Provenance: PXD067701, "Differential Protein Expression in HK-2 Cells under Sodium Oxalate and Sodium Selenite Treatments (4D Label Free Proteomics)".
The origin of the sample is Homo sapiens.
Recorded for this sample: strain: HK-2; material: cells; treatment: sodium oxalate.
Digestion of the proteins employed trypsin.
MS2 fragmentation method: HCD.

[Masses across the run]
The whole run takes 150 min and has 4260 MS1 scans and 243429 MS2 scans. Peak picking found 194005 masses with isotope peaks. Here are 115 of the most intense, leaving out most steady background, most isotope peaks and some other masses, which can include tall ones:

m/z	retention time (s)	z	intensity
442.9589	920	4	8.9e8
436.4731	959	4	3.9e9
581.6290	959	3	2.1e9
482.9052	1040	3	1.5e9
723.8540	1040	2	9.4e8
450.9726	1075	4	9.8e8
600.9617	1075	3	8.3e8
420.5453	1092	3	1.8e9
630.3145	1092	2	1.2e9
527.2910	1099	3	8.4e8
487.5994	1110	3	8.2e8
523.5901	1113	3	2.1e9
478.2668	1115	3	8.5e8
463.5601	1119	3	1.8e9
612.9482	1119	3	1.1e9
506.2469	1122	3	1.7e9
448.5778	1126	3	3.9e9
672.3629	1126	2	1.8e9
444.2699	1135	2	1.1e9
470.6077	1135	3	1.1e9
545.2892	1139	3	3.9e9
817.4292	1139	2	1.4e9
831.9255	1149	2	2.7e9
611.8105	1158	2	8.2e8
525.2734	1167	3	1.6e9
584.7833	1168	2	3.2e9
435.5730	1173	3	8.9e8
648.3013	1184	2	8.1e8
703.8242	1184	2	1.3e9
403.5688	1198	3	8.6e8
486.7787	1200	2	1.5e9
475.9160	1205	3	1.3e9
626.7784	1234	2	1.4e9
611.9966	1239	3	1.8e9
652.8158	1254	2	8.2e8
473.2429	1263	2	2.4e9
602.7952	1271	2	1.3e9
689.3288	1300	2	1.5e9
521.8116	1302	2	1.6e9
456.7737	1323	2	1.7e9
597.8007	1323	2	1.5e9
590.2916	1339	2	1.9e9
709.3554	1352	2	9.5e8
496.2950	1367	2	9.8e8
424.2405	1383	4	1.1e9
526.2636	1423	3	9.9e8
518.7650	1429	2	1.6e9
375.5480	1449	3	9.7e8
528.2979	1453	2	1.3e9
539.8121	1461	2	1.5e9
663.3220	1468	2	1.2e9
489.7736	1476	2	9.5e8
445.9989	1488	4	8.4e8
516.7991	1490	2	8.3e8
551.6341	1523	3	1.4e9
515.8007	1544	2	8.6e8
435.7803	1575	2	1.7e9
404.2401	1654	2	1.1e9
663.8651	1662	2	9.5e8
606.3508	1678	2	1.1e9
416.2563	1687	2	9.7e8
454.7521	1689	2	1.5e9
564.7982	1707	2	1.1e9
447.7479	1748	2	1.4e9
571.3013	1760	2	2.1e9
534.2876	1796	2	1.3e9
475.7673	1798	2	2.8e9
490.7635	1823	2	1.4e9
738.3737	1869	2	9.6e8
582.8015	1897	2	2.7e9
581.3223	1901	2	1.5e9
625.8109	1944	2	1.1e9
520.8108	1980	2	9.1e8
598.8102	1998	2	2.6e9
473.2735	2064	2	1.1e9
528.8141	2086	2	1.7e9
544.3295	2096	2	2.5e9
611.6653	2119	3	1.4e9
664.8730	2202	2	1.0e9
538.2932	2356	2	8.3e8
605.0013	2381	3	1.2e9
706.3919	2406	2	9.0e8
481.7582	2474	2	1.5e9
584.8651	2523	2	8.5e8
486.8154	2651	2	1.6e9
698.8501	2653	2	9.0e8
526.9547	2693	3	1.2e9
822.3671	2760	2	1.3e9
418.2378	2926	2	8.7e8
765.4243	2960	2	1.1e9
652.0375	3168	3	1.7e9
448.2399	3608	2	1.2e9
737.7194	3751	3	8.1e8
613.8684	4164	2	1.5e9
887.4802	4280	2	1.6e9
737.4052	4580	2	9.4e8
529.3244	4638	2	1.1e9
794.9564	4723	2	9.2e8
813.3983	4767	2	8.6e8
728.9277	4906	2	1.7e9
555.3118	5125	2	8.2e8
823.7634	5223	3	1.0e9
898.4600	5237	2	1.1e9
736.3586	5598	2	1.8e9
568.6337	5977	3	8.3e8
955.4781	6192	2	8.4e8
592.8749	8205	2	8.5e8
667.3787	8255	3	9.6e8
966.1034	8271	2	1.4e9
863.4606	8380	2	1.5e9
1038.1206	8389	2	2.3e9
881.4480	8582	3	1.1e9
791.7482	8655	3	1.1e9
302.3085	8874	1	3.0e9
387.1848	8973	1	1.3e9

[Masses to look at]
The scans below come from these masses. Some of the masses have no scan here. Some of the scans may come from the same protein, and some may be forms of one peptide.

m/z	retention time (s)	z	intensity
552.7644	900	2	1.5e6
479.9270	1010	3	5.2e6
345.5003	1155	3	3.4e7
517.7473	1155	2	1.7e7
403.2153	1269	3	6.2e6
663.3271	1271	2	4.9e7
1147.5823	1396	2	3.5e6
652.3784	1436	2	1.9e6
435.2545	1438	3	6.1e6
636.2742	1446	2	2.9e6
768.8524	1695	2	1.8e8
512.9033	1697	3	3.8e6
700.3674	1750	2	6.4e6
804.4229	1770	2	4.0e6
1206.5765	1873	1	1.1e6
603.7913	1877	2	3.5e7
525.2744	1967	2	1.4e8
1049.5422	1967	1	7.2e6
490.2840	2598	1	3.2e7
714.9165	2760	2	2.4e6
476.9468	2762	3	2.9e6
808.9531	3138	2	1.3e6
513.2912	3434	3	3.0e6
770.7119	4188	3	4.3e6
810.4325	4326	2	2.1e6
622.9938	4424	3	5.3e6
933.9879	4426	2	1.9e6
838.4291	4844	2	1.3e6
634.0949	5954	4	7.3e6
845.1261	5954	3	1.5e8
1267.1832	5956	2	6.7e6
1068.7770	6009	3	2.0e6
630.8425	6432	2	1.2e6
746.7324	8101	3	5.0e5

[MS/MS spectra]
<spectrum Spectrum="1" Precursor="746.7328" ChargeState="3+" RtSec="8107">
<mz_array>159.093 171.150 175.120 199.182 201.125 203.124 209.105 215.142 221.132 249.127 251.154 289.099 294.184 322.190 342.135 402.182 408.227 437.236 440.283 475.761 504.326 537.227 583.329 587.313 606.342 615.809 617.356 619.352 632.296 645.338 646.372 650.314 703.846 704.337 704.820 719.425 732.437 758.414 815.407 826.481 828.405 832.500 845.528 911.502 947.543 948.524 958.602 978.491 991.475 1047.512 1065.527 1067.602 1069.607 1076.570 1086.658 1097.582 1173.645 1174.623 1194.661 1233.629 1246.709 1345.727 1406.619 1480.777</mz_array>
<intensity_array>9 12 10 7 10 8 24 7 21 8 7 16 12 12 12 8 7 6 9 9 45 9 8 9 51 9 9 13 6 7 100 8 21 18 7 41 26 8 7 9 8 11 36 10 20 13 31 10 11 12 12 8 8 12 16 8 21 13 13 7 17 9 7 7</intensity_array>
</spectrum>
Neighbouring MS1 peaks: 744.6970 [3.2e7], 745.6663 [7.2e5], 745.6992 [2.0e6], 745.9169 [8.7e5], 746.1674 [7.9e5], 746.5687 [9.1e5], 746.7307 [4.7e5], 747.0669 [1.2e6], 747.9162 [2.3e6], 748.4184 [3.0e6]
Leading candidate: AHLWHLGYSPEDIIGNIFR
Estimated confidence: 99%
Explained peaks: 159.093 -> Imm-W | 175.120 -> y1 | 209.105 -> b2 | 322.190 -> b3 | 408.227 -> b7++ | 437.236 -> int. HLW | 587.313 -> y10++ | 606.342 -> y5 | 645.338 -> b5 | 703.846 -> y12-NH3++ | 719.425 -> y6 | 758.414 -> b6 | 832.500 -> y7 | 947.543 -> y8 | 978.491 -> b8 | 1047.512 -> b9-H2O | 1065.527 -> b9 | 1076.570 -> y9 | 1173.645 -> y10 | 1480.777 -> y13

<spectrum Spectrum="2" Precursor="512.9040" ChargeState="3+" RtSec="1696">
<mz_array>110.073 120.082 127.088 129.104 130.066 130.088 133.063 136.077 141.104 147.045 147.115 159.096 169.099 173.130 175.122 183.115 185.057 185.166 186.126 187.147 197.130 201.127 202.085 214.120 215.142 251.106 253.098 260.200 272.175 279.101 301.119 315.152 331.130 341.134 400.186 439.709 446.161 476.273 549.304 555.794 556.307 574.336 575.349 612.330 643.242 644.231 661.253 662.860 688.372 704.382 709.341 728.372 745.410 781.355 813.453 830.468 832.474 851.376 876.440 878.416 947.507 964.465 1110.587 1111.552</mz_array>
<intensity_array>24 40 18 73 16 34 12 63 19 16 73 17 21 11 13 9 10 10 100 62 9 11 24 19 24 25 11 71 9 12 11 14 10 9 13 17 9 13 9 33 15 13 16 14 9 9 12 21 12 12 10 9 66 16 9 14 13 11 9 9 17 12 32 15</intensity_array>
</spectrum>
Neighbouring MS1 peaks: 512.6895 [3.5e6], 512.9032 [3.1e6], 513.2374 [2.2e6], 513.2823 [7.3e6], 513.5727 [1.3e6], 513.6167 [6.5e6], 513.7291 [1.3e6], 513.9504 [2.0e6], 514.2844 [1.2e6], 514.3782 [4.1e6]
Leading candidate: SNEDQSMGNWQIK
Estimated confidence: 99%
Explained peaks: 129.104 -> y1-H2O | 130.088 -> y1-NH3 | 147.115 -> y1 | 159.096 -> Imm-W | 185.057 -> b2-NH3 | 202.085 -> b2 | 260.200 -> y2 | 331.130 -> b3 | 446.161 -> b4 | 574.336 -> y4 | 643.242 -> b6-H2O | 644.231 -> b6-NH3 | 661.253 -> b6 | 688.372 -> y5 | 728.372 -> y6-NH3 | 745.410 -> y6 | 876.440 -> y7

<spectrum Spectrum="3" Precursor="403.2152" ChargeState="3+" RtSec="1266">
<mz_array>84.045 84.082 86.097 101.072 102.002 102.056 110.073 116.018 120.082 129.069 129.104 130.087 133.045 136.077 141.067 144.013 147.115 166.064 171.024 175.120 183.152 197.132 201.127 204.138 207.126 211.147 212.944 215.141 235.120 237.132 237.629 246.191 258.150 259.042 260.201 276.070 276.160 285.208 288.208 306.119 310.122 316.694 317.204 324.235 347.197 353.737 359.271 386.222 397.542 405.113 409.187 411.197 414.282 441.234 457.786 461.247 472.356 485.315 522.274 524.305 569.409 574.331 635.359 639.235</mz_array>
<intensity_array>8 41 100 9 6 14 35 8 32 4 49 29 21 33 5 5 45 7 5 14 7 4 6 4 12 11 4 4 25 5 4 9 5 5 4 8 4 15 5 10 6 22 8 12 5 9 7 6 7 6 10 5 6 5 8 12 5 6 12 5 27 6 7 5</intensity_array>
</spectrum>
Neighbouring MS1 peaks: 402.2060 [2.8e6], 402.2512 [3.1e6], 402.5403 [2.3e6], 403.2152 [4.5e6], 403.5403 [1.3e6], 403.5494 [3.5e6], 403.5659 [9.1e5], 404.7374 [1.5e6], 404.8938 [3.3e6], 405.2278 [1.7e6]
Leading candidate: C[Carbamidomethyl]DEPHPLLVK
Estimated confidence: 99%
Explained peaks: 84.045 -> Imm-E-H2O | 84.082 -> Imm-K-NH3 | 86.097 -> Imm-L/I | 102.056 -> Imm-E | 110.073 -> Imm-H | 129.104 -> y1-H2O | 130.087 -> y1-NH3 | 133.045 -> a1 | 147.115 -> y1 | 276.070 -> b2 | 285.208 -> y5++ | 324.235 -> int. PLL | 353.737 -> y6++ | 359.271 -> y3 | 397.542 -> parent-NH3+++ | 405.113 -> b3 | 457.786 -> y8-H2O++ | 472.356 -> y4 | 524.305 -> y9++ | 569.409 -> y5 | 639.235 -> b5

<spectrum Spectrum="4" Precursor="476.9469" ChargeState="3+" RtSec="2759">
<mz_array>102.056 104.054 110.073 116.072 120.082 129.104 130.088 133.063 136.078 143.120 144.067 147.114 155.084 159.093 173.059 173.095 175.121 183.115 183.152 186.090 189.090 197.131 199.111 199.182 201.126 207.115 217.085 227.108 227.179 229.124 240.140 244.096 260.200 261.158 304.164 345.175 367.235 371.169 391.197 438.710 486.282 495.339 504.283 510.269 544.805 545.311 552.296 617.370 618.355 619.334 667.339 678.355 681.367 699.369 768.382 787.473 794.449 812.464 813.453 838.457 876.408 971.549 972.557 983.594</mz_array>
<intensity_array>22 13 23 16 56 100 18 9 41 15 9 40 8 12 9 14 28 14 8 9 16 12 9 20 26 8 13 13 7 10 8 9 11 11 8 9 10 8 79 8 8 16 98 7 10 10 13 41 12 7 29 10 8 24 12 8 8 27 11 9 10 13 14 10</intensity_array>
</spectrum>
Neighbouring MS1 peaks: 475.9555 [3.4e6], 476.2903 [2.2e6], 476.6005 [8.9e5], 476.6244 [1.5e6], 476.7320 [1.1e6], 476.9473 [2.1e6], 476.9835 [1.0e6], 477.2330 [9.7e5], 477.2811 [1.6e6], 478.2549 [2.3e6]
Leading candidate: DTTKPVGLLLSER
Estimated confidence: 99%
Explained peaks: 102.056 -> Imm-E | 175.121 -> y1 | 189.090 -> a2 | 217.085 -> b2 | 304.164 -> y2 | 367.235 -> int. PVGL | 391.197 -> y3 | 504.283 -> y4 | 617.370 -> y5 | 619.334 -> b12-NH3++ | 681.367 -> b7-H2O | 699.369 -> b7 | 787.473 -> y7 | 794.449 -> b8-H2O | 812.464 -> b8 | 983.594 -> y9

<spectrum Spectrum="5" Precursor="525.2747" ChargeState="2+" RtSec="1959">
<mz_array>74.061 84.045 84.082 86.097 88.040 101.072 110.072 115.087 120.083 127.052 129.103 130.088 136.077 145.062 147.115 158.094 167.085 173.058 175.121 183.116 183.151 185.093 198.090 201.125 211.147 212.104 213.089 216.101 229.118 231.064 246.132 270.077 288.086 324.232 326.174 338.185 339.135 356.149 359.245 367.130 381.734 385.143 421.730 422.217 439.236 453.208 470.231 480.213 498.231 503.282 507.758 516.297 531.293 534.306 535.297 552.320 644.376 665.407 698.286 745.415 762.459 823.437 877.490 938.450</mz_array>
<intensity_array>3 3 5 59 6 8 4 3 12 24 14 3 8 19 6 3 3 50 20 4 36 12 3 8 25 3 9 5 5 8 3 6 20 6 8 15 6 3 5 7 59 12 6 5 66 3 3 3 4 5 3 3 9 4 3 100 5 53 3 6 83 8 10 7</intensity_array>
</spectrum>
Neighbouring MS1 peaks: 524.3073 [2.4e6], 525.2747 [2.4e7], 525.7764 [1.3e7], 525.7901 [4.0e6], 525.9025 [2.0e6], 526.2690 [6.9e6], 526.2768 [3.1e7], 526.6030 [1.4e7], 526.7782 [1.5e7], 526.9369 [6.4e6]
Leading candidate: GDDPLLTYR
Estimated confidence: 99%
Explained peaks: 74.061 -> Imm-T | 86.097 -> Imm-L/I | 88.040 -> Imm-D | 136.077 -> Imm-Y | 145.062 -> a2 | 158.094 -> y1-NH3 | 173.058 -> b2 | 175.121 -> y1 | 183.151 -> int. PL-CO | 185.093 -> int. DP-CO | 211.147 -> int. PL | 213.089 -> int. DP | 231.064 -> int. DD | 270.077 -> b3-H2O | 288.086 -> b3 | 324.232 -> int. PLL | 326.174 -> int. DPL | 338.185 -> y2 | 367.130 -> b4-H2O | 381.734 -> y6++ | 385.143 -> b4 | 439.236 -> y3 | 480.213 -> b5-H2O | 534.306 -> y4-H2O | 535.297 -> y4-NH3 | 552.320 -> y4 | 665.407 -> y5 | 762.459 -> y6 | 877.490 -> y7

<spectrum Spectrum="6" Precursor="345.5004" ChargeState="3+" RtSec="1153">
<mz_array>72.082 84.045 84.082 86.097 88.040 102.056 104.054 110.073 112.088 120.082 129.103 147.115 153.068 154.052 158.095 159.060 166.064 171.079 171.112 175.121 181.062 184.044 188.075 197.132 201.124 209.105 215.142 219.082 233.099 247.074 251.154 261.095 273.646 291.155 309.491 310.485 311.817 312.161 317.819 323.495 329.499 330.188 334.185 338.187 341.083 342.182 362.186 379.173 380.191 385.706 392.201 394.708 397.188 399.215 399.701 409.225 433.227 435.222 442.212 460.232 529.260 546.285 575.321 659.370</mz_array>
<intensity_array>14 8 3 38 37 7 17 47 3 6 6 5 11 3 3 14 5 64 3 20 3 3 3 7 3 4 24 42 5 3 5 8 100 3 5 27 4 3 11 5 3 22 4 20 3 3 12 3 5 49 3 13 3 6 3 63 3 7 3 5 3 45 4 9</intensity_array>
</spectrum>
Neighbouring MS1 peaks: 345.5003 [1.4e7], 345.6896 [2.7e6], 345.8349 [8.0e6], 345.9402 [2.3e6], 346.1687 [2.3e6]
Leading candidate: DMEIHAYR
Estimated confidence: 99%
Explained peaks: 84.045 -> Imm-E-H2O | 86.097 -> Imm-L/I | 88.040 -> a1 | 102.056 -> Imm-E | 104.054 -> Imm-M | 110.073 -> Imm-H | 112.088 -> Imm-R-NH3 | 158.095 -> y1-NH3 | 175.121 -> y1 | 209.105 -> int. HA | 219.082 -> a2 | 233.099 -> int. ME-CO | 247.074 -> b2 | 251.154 -> int. IH | 261.095 -> int. ME | 273.646 -> y4++ | 330.188 -> y5++ | 338.187 -> y2 | 385.706 -> y6-H2O++ | 392.201 -> y3-NH3 | 394.708 -> y6++ | 409.225 -> y3 | 460.232 -> y7++ | 529.260 -> y4-NH3 | 546.285 -> y4 | 659.370 -> y5

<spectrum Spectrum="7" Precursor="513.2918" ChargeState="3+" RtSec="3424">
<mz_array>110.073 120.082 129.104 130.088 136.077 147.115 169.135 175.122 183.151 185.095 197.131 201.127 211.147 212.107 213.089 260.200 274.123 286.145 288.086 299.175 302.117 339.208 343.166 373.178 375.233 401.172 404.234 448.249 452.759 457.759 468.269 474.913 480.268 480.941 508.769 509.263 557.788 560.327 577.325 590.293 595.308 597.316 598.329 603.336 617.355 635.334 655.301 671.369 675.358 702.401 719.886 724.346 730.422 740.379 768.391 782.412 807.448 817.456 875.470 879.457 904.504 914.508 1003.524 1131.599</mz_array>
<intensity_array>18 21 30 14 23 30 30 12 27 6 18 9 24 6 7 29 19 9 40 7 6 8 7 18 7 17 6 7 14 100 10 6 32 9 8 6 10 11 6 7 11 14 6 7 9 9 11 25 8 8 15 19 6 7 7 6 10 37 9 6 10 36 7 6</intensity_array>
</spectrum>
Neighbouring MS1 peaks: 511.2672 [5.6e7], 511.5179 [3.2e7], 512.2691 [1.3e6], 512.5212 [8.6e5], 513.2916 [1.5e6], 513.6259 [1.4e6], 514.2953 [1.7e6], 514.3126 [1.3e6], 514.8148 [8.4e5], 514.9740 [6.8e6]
Leading candidate: VPPLQQSLDHYLK
Estimated confidence: 99%
Explained peaks: 110.073 -> Imm-H | 129.104 -> y1-H2O | 130.088 -> y1-NH3 | 136.077 -> Imm-Y | 147.115 -> y1 | 169.135 -> a2 | 197.131 -> b2 | 260.200 -> y2 | 339.208 -> int. PLQ | 480.268 -> y12+++ | 557.788 -> y9-NH3++ | 560.327 -> y4 | 671.369 -> y11++ | 675.358 -> y5 | 719.886 -> y12++ | 875.470 -> y7 | 1003.524 -> y8 | 1131.599 -> y9

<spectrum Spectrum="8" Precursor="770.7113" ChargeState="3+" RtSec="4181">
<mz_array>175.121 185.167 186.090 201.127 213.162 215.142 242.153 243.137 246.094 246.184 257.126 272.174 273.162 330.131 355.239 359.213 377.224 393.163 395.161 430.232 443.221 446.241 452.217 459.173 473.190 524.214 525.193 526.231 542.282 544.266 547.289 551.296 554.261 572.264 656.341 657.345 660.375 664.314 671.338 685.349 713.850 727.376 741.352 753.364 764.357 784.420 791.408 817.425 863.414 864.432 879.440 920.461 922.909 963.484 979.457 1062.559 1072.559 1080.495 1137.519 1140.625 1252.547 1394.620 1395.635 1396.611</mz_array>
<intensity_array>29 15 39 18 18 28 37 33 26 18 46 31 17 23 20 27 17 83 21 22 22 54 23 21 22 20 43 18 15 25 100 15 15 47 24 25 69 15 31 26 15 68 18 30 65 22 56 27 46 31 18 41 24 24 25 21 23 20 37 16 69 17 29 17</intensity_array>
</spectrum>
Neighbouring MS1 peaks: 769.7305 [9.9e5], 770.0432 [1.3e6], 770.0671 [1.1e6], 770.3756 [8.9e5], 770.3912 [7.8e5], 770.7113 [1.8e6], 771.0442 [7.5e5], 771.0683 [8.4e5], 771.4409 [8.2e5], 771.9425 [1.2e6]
Leading candidate: QGPGDRSPSPSAPSC[Carbamidomethyl]PGVGASSPR selected as M+2
Estimated confidence: 70%
Close rivals: another sequence or form (confidence 30%)
Explained peaks: 175.121 -> y1 | 186.090 -> b2 | 272.174 -> y2 | 359.213 -> y3 | 446.241 -> y4 | 656.341 -> y7-NH3 | 657.345 -> y7-NH3 13C | 713.850 -> y15++ | 764.357 -> parent-NH3+++ | 979.457 -> b10 | 1137.519 -> b12

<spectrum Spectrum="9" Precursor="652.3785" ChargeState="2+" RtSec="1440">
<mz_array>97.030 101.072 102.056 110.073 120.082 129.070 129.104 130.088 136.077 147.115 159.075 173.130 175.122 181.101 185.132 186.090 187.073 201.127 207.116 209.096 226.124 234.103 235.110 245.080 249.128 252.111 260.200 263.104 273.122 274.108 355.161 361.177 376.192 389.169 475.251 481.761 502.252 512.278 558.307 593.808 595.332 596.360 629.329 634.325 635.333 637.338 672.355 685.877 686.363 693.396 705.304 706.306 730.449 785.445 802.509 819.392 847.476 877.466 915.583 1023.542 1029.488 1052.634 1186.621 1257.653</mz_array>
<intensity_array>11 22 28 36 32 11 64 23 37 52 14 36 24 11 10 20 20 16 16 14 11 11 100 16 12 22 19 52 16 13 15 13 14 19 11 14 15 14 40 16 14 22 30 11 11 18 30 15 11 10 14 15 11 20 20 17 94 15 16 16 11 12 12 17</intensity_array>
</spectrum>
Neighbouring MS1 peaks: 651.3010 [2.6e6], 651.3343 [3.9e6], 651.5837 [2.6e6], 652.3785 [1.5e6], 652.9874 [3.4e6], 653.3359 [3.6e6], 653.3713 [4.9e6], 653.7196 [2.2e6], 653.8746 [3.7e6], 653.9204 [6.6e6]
Leading candidate: GGHHIVALC[Carbamidomethyl]VLK
Estimated confidence: 99%
Explained peaks: 110.073 -> Imm-H | 129.104 -> y1-H2O | 130.088 -> y1-NH3 | 147.115 -> y1 | 234.103 -> b3-H2O | 252.111 -> b3 | 260.200 -> y2 | 361.177 -> a4 | 389.169 -> b4 | 502.252 -> b5 | 672.355 -> b7 | 785.445 -> b8 | 915.583 -> y8 | 1052.634 -> y9

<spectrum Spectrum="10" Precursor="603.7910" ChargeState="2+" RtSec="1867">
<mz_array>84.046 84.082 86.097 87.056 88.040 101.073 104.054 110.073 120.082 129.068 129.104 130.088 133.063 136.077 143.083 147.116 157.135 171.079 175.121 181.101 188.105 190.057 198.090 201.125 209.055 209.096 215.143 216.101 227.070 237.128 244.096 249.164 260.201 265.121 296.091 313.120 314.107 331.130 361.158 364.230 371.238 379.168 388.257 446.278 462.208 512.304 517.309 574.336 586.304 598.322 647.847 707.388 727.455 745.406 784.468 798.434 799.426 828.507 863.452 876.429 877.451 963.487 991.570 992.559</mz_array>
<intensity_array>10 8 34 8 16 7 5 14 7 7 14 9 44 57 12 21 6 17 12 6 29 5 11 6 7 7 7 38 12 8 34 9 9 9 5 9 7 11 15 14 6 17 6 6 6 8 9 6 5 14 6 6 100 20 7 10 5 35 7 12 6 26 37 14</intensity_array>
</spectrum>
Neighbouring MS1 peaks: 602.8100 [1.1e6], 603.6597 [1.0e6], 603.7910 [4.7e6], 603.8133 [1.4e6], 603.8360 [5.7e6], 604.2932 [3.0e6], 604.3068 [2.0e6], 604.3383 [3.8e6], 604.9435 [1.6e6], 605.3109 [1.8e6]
Compared with scan 2, the neutral mass is about 330.12 Da lighter. Shared peaks include that scan's y1, y2, y4, y6 and y7. Moved by the same mass: that scan's b6 to 331.130 (b3 here).
Leading candidate: DQSMGNWQIK
Estimated confidence: 99%
Explained peaks: 84.046 -> Imm-Q-NH3 | 84.082 -> Imm-K-NH3 | 86.097 -> Imm-L/I | 87.056 -> Imm-N | 88.040 -> a1 | 101.073 -> Imm-Q | 104.054 -> Imm-M | 129.104 -> y1-H2O | 130.088 -> y1-NH3 | 147.116 -> y1 | 216.101 -> a2 | 227.070 -> b2-NH3 | 244.096 -> b2 | 260.201 -> y2 | 313.120 -> b3-H2O | 314.107 -> b3-NH3 | 331.130 -> b3 | 371.238 -> y3-NH3 | 388.257 -> y3 | 574.336 -> y4 | 745.406 -> y6 | 876.429 -> y7 | 963.487 -> y8

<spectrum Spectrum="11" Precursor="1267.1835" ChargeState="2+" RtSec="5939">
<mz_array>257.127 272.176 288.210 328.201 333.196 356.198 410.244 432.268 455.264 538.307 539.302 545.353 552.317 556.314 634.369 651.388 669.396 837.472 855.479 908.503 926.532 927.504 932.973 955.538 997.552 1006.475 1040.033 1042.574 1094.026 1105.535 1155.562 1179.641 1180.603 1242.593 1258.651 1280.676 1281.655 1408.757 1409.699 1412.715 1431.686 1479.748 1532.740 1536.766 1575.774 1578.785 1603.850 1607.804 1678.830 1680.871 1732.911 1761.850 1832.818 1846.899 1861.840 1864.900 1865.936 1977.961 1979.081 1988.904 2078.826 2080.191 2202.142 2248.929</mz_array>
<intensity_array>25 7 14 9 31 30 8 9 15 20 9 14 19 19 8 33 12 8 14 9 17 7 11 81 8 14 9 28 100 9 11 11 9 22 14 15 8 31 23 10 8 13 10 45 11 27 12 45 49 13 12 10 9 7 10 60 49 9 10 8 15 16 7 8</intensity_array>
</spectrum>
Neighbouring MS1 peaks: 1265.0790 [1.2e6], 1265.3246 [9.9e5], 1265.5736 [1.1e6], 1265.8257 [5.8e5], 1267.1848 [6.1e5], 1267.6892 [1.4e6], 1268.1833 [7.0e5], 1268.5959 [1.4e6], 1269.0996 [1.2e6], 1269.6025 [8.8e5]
Leading candidate: AGQVVTIWAAGAGATHSPPTDLVWK
Estimated confidence: 99%
Explained peaks: 257.127 -> b3 | 328.201 -> a4 | 333.196 -> y2 | 356.198 -> b4 | 432.268 -> y3 | 455.264 -> b5 | 538.307 -> b6-H2O | 545.353 -> y4 | 556.314 -> b6 | 651.388 -> b7-H2O | 669.396 -> b7 | 837.472 -> b8-H2O | 855.479 -> b8 | 908.503 -> b9-H2O | 926.532 -> b9 | 932.973 -> y18++ | 955.538 -> y8 | 997.552 -> b10 | 1040.033 -> y20++ | 1042.574 -> y9 | 1179.641 -> y10 | 1258.651 -> parent-NH3++ | 1280.676 -> y11 | 1408.757 -> y13 | 1479.748 -> y14 | 1536.766 -> y15 | 1578.785 -> b17 | 1607.804 -> y16 | 1678.830 -> y17 | 1846.899 -> y18-H2O | 1864.900 -> y18

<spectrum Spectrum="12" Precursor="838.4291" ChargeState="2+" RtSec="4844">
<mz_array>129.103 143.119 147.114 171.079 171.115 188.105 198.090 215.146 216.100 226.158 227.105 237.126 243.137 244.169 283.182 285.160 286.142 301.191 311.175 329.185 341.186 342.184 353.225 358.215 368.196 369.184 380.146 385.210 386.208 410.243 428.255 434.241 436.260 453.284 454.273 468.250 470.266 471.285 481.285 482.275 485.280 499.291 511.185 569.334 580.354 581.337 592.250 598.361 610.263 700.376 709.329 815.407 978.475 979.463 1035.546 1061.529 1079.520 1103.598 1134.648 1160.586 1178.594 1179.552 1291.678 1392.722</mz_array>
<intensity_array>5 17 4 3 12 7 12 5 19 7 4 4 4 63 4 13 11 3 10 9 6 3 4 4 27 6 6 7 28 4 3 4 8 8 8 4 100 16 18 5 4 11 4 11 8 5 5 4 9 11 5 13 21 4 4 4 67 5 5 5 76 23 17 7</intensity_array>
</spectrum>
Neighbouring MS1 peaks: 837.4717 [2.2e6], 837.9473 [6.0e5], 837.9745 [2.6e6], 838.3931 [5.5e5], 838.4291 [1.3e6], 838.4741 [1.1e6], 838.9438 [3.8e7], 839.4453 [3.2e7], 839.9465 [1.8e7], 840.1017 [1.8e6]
Leading candidate: no confident match

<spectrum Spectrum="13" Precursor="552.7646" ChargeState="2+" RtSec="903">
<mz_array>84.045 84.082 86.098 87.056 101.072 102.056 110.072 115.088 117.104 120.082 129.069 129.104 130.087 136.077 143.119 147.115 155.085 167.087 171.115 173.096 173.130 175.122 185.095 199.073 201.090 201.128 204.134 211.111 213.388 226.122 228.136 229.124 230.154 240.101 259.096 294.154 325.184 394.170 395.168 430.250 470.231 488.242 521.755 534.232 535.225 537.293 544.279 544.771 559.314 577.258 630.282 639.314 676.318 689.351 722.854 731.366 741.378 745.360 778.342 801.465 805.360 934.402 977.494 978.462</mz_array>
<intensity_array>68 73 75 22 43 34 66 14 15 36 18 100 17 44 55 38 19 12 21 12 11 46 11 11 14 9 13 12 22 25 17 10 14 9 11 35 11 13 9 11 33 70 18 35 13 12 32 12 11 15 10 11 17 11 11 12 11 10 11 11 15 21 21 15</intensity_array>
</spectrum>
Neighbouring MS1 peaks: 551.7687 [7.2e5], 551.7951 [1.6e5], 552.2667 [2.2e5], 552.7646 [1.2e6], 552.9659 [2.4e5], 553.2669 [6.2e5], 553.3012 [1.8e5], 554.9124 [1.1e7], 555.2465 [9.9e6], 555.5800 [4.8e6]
Leading candidate: AVEEVDEEGK
Estimated confidence: 90%
Explained peaks: 84.045 -> Imm-E-H2O | 84.082 -> Imm-K-NH3 | 102.056 -> Imm-E | 129.104 -> y1-H2O | 130.087 -> y1-NH3 | 143.119 -> a2 | 147.115 -> y1 | 171.115 -> b2 | 204.134 -> y2 | 394.170 -> y7-H2O++ | 577.258 -> y5 | 676.318 -> y6 | 805.360 -> y7 | 934.402 -> y8

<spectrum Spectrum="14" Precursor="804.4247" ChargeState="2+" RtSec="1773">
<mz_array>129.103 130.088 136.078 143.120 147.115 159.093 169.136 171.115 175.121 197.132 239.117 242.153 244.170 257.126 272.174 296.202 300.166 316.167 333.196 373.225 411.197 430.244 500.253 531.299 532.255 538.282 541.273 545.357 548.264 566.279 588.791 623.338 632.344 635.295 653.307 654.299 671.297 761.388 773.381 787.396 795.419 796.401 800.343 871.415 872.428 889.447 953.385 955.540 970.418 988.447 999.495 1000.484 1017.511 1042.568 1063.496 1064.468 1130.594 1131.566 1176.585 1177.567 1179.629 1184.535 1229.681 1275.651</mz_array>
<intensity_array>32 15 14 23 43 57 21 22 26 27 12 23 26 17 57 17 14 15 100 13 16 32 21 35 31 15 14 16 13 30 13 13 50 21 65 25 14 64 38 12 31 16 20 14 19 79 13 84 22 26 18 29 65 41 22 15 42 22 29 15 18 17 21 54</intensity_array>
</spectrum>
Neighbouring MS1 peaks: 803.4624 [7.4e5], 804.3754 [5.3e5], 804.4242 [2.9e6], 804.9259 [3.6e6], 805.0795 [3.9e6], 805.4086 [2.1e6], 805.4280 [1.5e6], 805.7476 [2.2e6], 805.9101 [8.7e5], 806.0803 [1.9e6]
Relative to scan 11, this peptide measures about 925.52 Da lighter. The peaks in common include that scan's y2, y4, y8, y9 and y10.
Leading candidate: AGAGATHSPPTDLVWK
Estimated confidence: 99%
Explained peaks: 129.103 -> y1-H2O | 130.088 -> y1-NH3 | 147.115 -> y1 | 159.093 -> Imm-W | 239.117 -> b4-H2O | 257.126 -> b4 | 316.167 -> y2-NH3 | 333.196 -> y2 | 411.197 -> b6-H2O | 532.255 -> b12++ | 538.282 -> a7 | 545.357 -> y4 | 548.264 -> b7-H2O | 566.279 -> b7 | 588.791 -> b13++ | 635.295 -> b8-H2O | 653.307 -> b8 | 795.419 -> parent-H2O++ | 955.540 -> y8 | 1042.568 -> y9 | 1063.496 -> b12 | 1176.585 -> b13 | 1179.629 -> y10 | 1275.651 -> b14

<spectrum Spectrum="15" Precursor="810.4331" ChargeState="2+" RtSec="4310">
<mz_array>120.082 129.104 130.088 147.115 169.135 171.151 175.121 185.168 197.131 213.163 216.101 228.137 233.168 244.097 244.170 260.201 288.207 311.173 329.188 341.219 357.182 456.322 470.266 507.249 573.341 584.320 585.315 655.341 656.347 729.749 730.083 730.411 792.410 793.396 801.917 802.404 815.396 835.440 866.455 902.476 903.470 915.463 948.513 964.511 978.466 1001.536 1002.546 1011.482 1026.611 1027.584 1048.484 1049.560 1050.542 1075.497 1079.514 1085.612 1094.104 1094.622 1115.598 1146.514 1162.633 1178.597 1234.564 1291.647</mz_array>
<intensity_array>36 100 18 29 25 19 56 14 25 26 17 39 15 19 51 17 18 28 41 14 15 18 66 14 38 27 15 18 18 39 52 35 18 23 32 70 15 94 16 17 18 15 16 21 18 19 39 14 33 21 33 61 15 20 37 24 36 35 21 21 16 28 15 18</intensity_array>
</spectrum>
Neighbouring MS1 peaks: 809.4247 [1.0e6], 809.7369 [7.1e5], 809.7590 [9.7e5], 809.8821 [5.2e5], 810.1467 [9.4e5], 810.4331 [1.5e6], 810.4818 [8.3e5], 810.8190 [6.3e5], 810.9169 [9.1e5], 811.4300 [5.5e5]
Leading candidate: INTLVTYDMVPEPK
Estimated confidence: 99%
Explained peaks: 129.104 -> y1-H2O | 130.088 -> y1-NH3 | 147.115 -> y1 | 228.137 -> b2 | 244.170 -> y2 | 311.173 -> b3-H2O | 329.188 -> b3 | 470.266 -> y4 | 801.917 -> parent-NH3++ | 815.396 -> y7 | 902.476 -> b8-H2O | 903.470 -> b8-NH3 | 978.466 -> y8 | 1079.514 -> y9 | 1178.597 -> y10 | 1291.647 -> y11

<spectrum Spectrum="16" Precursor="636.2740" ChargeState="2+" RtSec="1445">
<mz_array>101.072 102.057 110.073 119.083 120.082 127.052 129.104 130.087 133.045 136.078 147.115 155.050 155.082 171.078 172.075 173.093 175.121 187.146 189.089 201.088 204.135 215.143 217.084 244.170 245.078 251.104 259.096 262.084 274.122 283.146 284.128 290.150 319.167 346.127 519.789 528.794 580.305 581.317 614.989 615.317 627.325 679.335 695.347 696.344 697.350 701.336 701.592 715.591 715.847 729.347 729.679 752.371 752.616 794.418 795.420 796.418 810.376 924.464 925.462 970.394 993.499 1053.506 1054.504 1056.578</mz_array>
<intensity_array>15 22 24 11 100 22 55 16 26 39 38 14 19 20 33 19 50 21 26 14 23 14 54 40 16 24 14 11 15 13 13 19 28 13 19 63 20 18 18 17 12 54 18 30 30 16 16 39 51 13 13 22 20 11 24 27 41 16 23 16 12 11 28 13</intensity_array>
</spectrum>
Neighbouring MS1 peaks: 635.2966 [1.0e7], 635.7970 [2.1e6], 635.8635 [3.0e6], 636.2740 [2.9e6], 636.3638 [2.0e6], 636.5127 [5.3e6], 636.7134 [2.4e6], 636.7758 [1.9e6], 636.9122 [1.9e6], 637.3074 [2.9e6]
Leading candidate: EATC[Carbamidomethyl]MGFC[Carbamidomethyl]APK
Estimated confidence: 99%
Explained peaks: 102.057 -> a1 | 120.082 -> Imm-F | 129.104 -> y1-H2O | 130.087 -> y1-NH3 | 133.045 -> Imm-C(cam) | 147.115 -> y1 | 173.093 -> a2 | 201.088 -> b2 | 244.170 -> y2 | 284.128 -> b3-H2O | 679.335 -> y6 | 810.376 -> y7 | 970.394 -> y8

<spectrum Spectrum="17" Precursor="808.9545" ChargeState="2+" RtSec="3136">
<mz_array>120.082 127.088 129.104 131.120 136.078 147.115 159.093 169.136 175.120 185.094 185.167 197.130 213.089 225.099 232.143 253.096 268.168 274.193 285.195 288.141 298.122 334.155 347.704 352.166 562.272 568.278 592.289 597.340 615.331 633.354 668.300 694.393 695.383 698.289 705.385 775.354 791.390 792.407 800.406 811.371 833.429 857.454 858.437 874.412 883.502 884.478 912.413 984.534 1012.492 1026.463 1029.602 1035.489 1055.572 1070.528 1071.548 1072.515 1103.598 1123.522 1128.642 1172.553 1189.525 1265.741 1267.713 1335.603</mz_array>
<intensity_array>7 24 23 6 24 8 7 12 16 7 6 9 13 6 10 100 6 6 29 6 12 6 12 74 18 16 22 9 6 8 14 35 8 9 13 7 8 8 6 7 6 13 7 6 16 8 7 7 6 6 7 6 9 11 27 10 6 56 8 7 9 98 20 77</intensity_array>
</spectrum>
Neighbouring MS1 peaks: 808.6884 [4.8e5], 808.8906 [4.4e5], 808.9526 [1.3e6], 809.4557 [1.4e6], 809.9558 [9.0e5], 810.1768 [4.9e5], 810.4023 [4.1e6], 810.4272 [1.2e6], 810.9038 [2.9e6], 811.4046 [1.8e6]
Leading candidate: DHVPLATPNGDVLIR
Estimated confidence: 70%
Close rivals: another sequence or form (confidence 30%)
Explained peaks: 175.120 -> y1 | 225.099 -> a2 | 253.096 -> b2 | 334.155 -> b3-H2O | 352.166 -> b3 | 615.331 -> b6-H2O | 633.354 -> y12++ | 883.502 -> y8 | 984.534 -> y9 | 1055.572 -> y10 | 1265.741 -> y12

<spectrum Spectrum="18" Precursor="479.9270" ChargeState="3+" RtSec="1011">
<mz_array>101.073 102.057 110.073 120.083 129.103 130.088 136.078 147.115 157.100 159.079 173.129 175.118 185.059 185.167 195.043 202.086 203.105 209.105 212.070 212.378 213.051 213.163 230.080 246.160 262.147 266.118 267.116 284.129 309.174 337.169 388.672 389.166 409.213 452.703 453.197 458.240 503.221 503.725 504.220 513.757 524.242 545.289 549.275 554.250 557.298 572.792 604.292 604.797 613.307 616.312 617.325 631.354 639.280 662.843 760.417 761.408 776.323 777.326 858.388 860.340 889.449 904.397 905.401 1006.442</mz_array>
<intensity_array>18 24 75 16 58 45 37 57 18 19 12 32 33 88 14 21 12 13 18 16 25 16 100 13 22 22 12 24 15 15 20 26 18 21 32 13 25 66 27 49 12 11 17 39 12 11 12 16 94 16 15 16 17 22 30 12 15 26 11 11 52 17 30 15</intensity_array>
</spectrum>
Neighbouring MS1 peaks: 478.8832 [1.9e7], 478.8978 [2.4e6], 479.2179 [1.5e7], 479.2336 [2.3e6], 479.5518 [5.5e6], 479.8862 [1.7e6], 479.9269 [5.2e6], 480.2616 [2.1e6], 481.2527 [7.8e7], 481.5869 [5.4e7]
Leading candidate: LVGAAHEELQQSR
Estimated confidence: 99%
Explained peaks: 101.073 -> Imm-Q | 102.057 -> Imm-E | 110.073 -> Imm-H | 175.118 -> y1 | 185.167 -> a2 | 213.163 -> b2 | 262.147 -> y2 | 513.757 -> y8++ | 549.275 -> y9++ | 604.292 -> y11-H2O++ | 604.797 -> y11-NH3++ | 613.307 -> y11++ | 631.354 -> y5 | 662.843 -> y12++ | 889.449 -> y7

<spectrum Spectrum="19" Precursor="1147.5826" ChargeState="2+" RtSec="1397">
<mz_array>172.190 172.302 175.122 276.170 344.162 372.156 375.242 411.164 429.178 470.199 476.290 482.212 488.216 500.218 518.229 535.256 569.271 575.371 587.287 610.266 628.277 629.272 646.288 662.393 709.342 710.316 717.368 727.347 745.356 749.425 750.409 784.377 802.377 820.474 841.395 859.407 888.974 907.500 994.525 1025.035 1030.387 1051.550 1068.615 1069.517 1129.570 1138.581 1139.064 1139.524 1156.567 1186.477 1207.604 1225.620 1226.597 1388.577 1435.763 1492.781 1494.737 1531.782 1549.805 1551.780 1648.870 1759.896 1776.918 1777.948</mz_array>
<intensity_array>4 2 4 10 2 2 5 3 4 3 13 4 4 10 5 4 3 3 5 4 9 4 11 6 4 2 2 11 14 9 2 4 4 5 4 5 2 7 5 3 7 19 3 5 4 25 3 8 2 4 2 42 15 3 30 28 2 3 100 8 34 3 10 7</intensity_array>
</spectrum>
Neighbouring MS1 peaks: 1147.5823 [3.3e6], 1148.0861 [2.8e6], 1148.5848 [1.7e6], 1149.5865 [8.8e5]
Leading candidate: SASGSGAQVGGPISSGSSASSVTVTR
Estimated confidence: 99%
Explained peaks: 175.122 -> y1 | 276.170 -> y2 | 344.162 -> int. SGAQ | 372.156 -> b5-H2O | 375.242 -> y3 | 429.178 -> b6-H2O | 476.290 -> y4 | 500.218 -> b7-H2O | 518.229 -> b7 | 628.277 -> b8-H2O | 629.272 -> b8-NH3 | 646.288 -> b8 | 662.393 -> y6 | 727.347 -> b9-H2O | 745.356 -> b9 | 749.425 -> y7 | 784.377 -> b10-H2O | 802.377 -> b10 | 820.474 -> y8 | 841.395 -> b11-H2O | 859.407 -> b11 | 888.974 -> y19++ | 907.500 -> y9 | 994.525 -> y10 | 1025.035 -> y23++ | 1051.550 -> y11 | 1138.581 -> y12 | 1139.064 -> parent-NH3++ | 1156.567 -> b14 | 1207.604 -> y13-H2O | 1225.620 -> y13 | 1226.597 -> b15-NH3 | 1435.763 -> y15 | 1492.781 -> y16 | 1531.782 -> y17-H2O | 1549.805 -> y17 | 1648.870 -> y18 | 1759.896 -> y19-NH3 | 1776.918 -> y19

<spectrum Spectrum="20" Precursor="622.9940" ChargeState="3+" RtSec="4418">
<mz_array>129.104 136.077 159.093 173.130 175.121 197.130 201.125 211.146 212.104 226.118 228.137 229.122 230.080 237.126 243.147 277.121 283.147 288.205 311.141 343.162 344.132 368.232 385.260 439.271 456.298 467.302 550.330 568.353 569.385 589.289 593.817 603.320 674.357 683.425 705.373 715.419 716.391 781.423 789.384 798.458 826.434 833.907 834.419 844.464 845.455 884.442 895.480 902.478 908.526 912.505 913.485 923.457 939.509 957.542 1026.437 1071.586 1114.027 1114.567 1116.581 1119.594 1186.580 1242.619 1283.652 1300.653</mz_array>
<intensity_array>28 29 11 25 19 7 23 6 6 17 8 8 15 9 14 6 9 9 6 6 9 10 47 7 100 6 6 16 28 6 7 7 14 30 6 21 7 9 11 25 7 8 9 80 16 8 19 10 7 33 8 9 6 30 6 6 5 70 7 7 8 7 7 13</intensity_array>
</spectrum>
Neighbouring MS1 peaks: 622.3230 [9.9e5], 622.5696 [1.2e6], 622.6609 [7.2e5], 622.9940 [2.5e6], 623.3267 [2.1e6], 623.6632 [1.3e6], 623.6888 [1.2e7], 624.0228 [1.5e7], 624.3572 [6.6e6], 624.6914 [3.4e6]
Leading candidate: VTYFNKPDIDAWELR
Estimated confidence: 99%
Explained peaks: 136.077 -> Imm-Y | 159.093 -> Imm-W | 173.130 -> a2 | 175.121 -> y1 | 201.125 -> b2 | 288.205 -> y2 | 603.320 -> y4 | 674.357 -> y5 | 789.384 -> y6 | 833.907 -> y13++ | 884.442 -> y14++ | 902.478 -> y7 | 1114.567 -> y9

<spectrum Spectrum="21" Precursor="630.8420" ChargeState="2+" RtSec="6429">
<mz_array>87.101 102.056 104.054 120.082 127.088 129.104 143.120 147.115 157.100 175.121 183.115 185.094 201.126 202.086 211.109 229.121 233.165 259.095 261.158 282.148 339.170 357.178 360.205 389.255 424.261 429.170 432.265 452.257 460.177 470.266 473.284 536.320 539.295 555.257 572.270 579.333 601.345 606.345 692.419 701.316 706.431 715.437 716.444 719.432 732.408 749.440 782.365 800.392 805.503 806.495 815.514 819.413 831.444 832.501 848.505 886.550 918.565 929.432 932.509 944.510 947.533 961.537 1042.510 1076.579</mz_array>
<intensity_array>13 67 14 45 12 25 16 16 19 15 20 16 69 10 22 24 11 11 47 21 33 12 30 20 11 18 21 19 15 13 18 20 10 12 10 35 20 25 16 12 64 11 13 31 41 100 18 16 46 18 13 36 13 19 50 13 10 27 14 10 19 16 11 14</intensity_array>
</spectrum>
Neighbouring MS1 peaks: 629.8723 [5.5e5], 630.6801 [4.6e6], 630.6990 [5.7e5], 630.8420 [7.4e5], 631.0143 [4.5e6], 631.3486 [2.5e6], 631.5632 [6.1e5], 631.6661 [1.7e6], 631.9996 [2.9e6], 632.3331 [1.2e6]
Against scan 1, the neutral mass is about 977.51 Da lighter. The peaks in common include scan 1's y1, y5, y6, y7, y8 and y9.
Leading candidate: SPEDIIGNIFR
Estimated confidence: 90%
Explained peaks: 102.056 -> Imm-E | 120.082 -> Imm-F | 157.100 -> a2 | 175.121 -> y1 | 185.094 -> b2 | 429.170 -> b4 | 606.345 -> y5 | 719.432 -> y6 | 832.501 -> y7 | 947.533 -> y8 | 1076.579 -> y9

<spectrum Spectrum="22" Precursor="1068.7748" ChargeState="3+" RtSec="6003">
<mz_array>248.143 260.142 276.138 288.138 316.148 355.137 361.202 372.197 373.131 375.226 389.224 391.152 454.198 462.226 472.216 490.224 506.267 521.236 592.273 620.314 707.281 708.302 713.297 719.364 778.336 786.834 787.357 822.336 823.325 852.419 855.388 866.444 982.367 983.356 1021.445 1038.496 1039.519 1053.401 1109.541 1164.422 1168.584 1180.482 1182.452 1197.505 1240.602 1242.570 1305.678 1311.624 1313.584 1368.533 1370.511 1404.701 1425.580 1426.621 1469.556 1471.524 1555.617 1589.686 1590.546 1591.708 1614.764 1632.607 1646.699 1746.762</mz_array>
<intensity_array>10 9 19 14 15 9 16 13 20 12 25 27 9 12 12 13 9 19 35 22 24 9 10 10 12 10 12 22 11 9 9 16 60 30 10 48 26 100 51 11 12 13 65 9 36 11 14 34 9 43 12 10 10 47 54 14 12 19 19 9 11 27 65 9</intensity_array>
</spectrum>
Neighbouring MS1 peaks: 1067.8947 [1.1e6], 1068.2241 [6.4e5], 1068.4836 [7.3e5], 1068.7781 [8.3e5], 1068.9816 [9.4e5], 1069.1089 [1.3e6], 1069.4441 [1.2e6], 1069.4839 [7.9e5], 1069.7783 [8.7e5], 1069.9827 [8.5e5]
Leading candidate: QFLYGGC[Carbamidomethyl]EGNANNFYTWEAC[Carbamidomethyl]DDAC[Carbamidomethyl]WR
Estimated confidence: 99%
Explained peaks: 248.143 -> a2 | 260.142 -> int. TW-CO | 276.138 -> b2 | 288.138 -> int. TW | 361.202 -> y2 | 372.197 -> b3-NH3 | 389.224 -> b3 | 521.236 -> y3 | 592.273 -> y4 | 707.281 -> y5 | 822.336 -> y6 | 982.367 -> y7 | 1053.401 -> y8 | 1164.422 -> y9-H2O | 1180.482 -> b11-NH3 | 1182.452 -> y9 | 1197.505 -> b11 | 1368.533 -> y10 | 1425.580 -> b13 | 1469.556 -> y11 | 1555.617 -> b14-NH3 | 1632.607 -> y12

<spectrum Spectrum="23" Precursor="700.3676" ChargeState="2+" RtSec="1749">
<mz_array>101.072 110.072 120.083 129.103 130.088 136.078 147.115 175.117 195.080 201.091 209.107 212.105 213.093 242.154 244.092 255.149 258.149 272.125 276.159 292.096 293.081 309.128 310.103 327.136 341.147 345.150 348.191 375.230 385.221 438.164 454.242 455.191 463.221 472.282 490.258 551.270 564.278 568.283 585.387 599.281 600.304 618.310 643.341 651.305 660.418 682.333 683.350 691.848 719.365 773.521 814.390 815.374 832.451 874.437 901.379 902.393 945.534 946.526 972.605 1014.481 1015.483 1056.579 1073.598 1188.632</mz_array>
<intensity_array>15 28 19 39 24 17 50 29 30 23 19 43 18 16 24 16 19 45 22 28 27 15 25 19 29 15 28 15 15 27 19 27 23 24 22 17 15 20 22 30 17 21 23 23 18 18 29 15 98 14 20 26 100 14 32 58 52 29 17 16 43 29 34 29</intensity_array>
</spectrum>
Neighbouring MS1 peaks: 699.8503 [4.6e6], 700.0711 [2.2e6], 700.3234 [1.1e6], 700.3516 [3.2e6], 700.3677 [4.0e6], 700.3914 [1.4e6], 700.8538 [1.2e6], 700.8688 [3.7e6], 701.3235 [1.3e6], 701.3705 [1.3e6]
Leading candidate: NPDQLLTQDVEK
Estimated confidence: 99%
Explained peaks: 101.072 -> Imm-Q | 129.103 -> y1-H2O | 130.088 -> y1-NH3 | 147.115 -> y1 | 195.080 -> b2-NH3 | 212.105 -> b2 | 242.154 -> int. QL | 258.149 -> y2-H2O | 276.159 -> y2 | 309.128 -> b3-H2O | 310.103 -> b3-NH3 | 327.136 -> b3 | 341.147 -> int. PDQ | 375.230 -> y3 | 438.164 -> b4-NH3 | 455.191 -> b4 | 490.258 -> y4 | 568.283 -> b5 | 600.304 -> y5-H2O | 618.310 -> y5 | 643.341 -> y11++ | 691.848 -> parent-NH3++ | 719.365 -> y6 | 832.451 -> y7 | 945.534 -> y8 | 1056.579 -> y9-NH3 | 1073.598 -> y9 | 1188.632 -> y10

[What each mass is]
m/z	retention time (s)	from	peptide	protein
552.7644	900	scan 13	AVEEVDEEGK	LMNA
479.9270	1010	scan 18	LVGAAHEELQQSR	LMNA
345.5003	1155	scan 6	DMEIHAYR	LMNA
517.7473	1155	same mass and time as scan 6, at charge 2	DMEIHAYR	LMNA
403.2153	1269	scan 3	C[Carbamidomethyl]DEPHPLLVK	RFC2
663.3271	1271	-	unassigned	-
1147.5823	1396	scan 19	SASGSGAQVGGPISSGSSASSVTVTR	LMNA
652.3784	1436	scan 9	GGHHIVALC[Carbamidomethyl]VLK	HPRT1
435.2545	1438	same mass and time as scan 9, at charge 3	GGHHIVALC[Carbamidomethyl]VLK	HPRT1
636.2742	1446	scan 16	EATC[Carbamidomethyl]MGFC[Carbamidomethyl]APK	TFPI2
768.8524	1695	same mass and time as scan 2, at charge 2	SNEDQSMGNWQIK	LMNA
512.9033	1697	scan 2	SNEDQSMGNWQIK	LMNA
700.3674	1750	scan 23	NPDQLLTQDVEK	ABCD3
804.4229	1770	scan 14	AGAGATHSPPTDLVWK	LMNA
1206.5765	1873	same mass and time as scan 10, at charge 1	DQSMGNWQIK	LMNA
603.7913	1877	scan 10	DQSMGNWQIK	LMNA
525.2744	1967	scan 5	GDDPLLTYR	LMNA
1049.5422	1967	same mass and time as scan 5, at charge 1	GDDPLLTYR	LMNA
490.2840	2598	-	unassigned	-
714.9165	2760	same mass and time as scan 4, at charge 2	DTTKPVGLLLSER	BCCIP
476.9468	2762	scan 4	DTTKPVGLLLSER	BCCIP
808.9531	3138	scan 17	DHVPLATPNGDVLIR (uncertain)	ABCD3, if the peptide is right
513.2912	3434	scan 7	VPPLQQSLDHYLK	CRAT
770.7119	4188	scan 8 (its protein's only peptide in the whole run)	QGPGDRSPSPSAPSC[Carbamidomethyl]PGVGASSPR selected as M+2 (uncertain)	Putative uncharacterized protein FLJ46214 (Q6ZRN7), if the peptide is right (rests on one peptide)
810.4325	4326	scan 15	INTLVTYDMVPEPK	COX5A
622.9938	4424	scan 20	VTYFNKPDIDAWELR	COX5A
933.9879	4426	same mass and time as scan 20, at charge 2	VTYFNKPDIDAWELR	COX5A
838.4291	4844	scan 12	unassigned	-
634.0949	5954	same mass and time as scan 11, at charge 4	AGQVVTIWAAGAGATHSPPTDLVWK	LMNA
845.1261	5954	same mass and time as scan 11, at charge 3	AGQVVTIWAAGAGATHSPPTDLVWK	LMNA
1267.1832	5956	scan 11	AGQVVTIWAAGAGATHSPPTDLVWK	LMNA
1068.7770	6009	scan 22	QFLYGGC[Carbamidomethyl]EGNANNFYTWEAC[Carbamidomethyl]DDAC[Carbamidomethyl]WR	TFPI2
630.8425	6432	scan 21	SPEDIIGNIFR	RFC2
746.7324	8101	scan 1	AHLWHLGYSPEDIIGNIFR	RFC2

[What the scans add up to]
- Scans 1, 3 and 21: 3 peptides of Replication factor C subunit 2 (RFC2, P35250). These scans cover residues 255-264 and 283-301 of its 354 residues.
- Scans 2, 5, 6, 10, 11, 13, 14, 18 and 19: 9 peptides of Prelamin-A/C (LMNA, P02545). These scans cover residues 284-296, 370-377, 441-450, 458-470, 474-482, 491-515 and 599-624 of its 664 residues.
- Scans 15 and 20: 2 peptides of Cytochrome c oxidase subunit 5A, mitochondrial (COX5A, P20674). These scans cover residues 57-71 and 74-87 of its 150 residues.
- Scans 16 and 22: 2 peptides of Tissue factor pathway inhibitor 2 (TFPI2, P48307). These scans cover residues 63-88 and 142-152 of its 235 residues.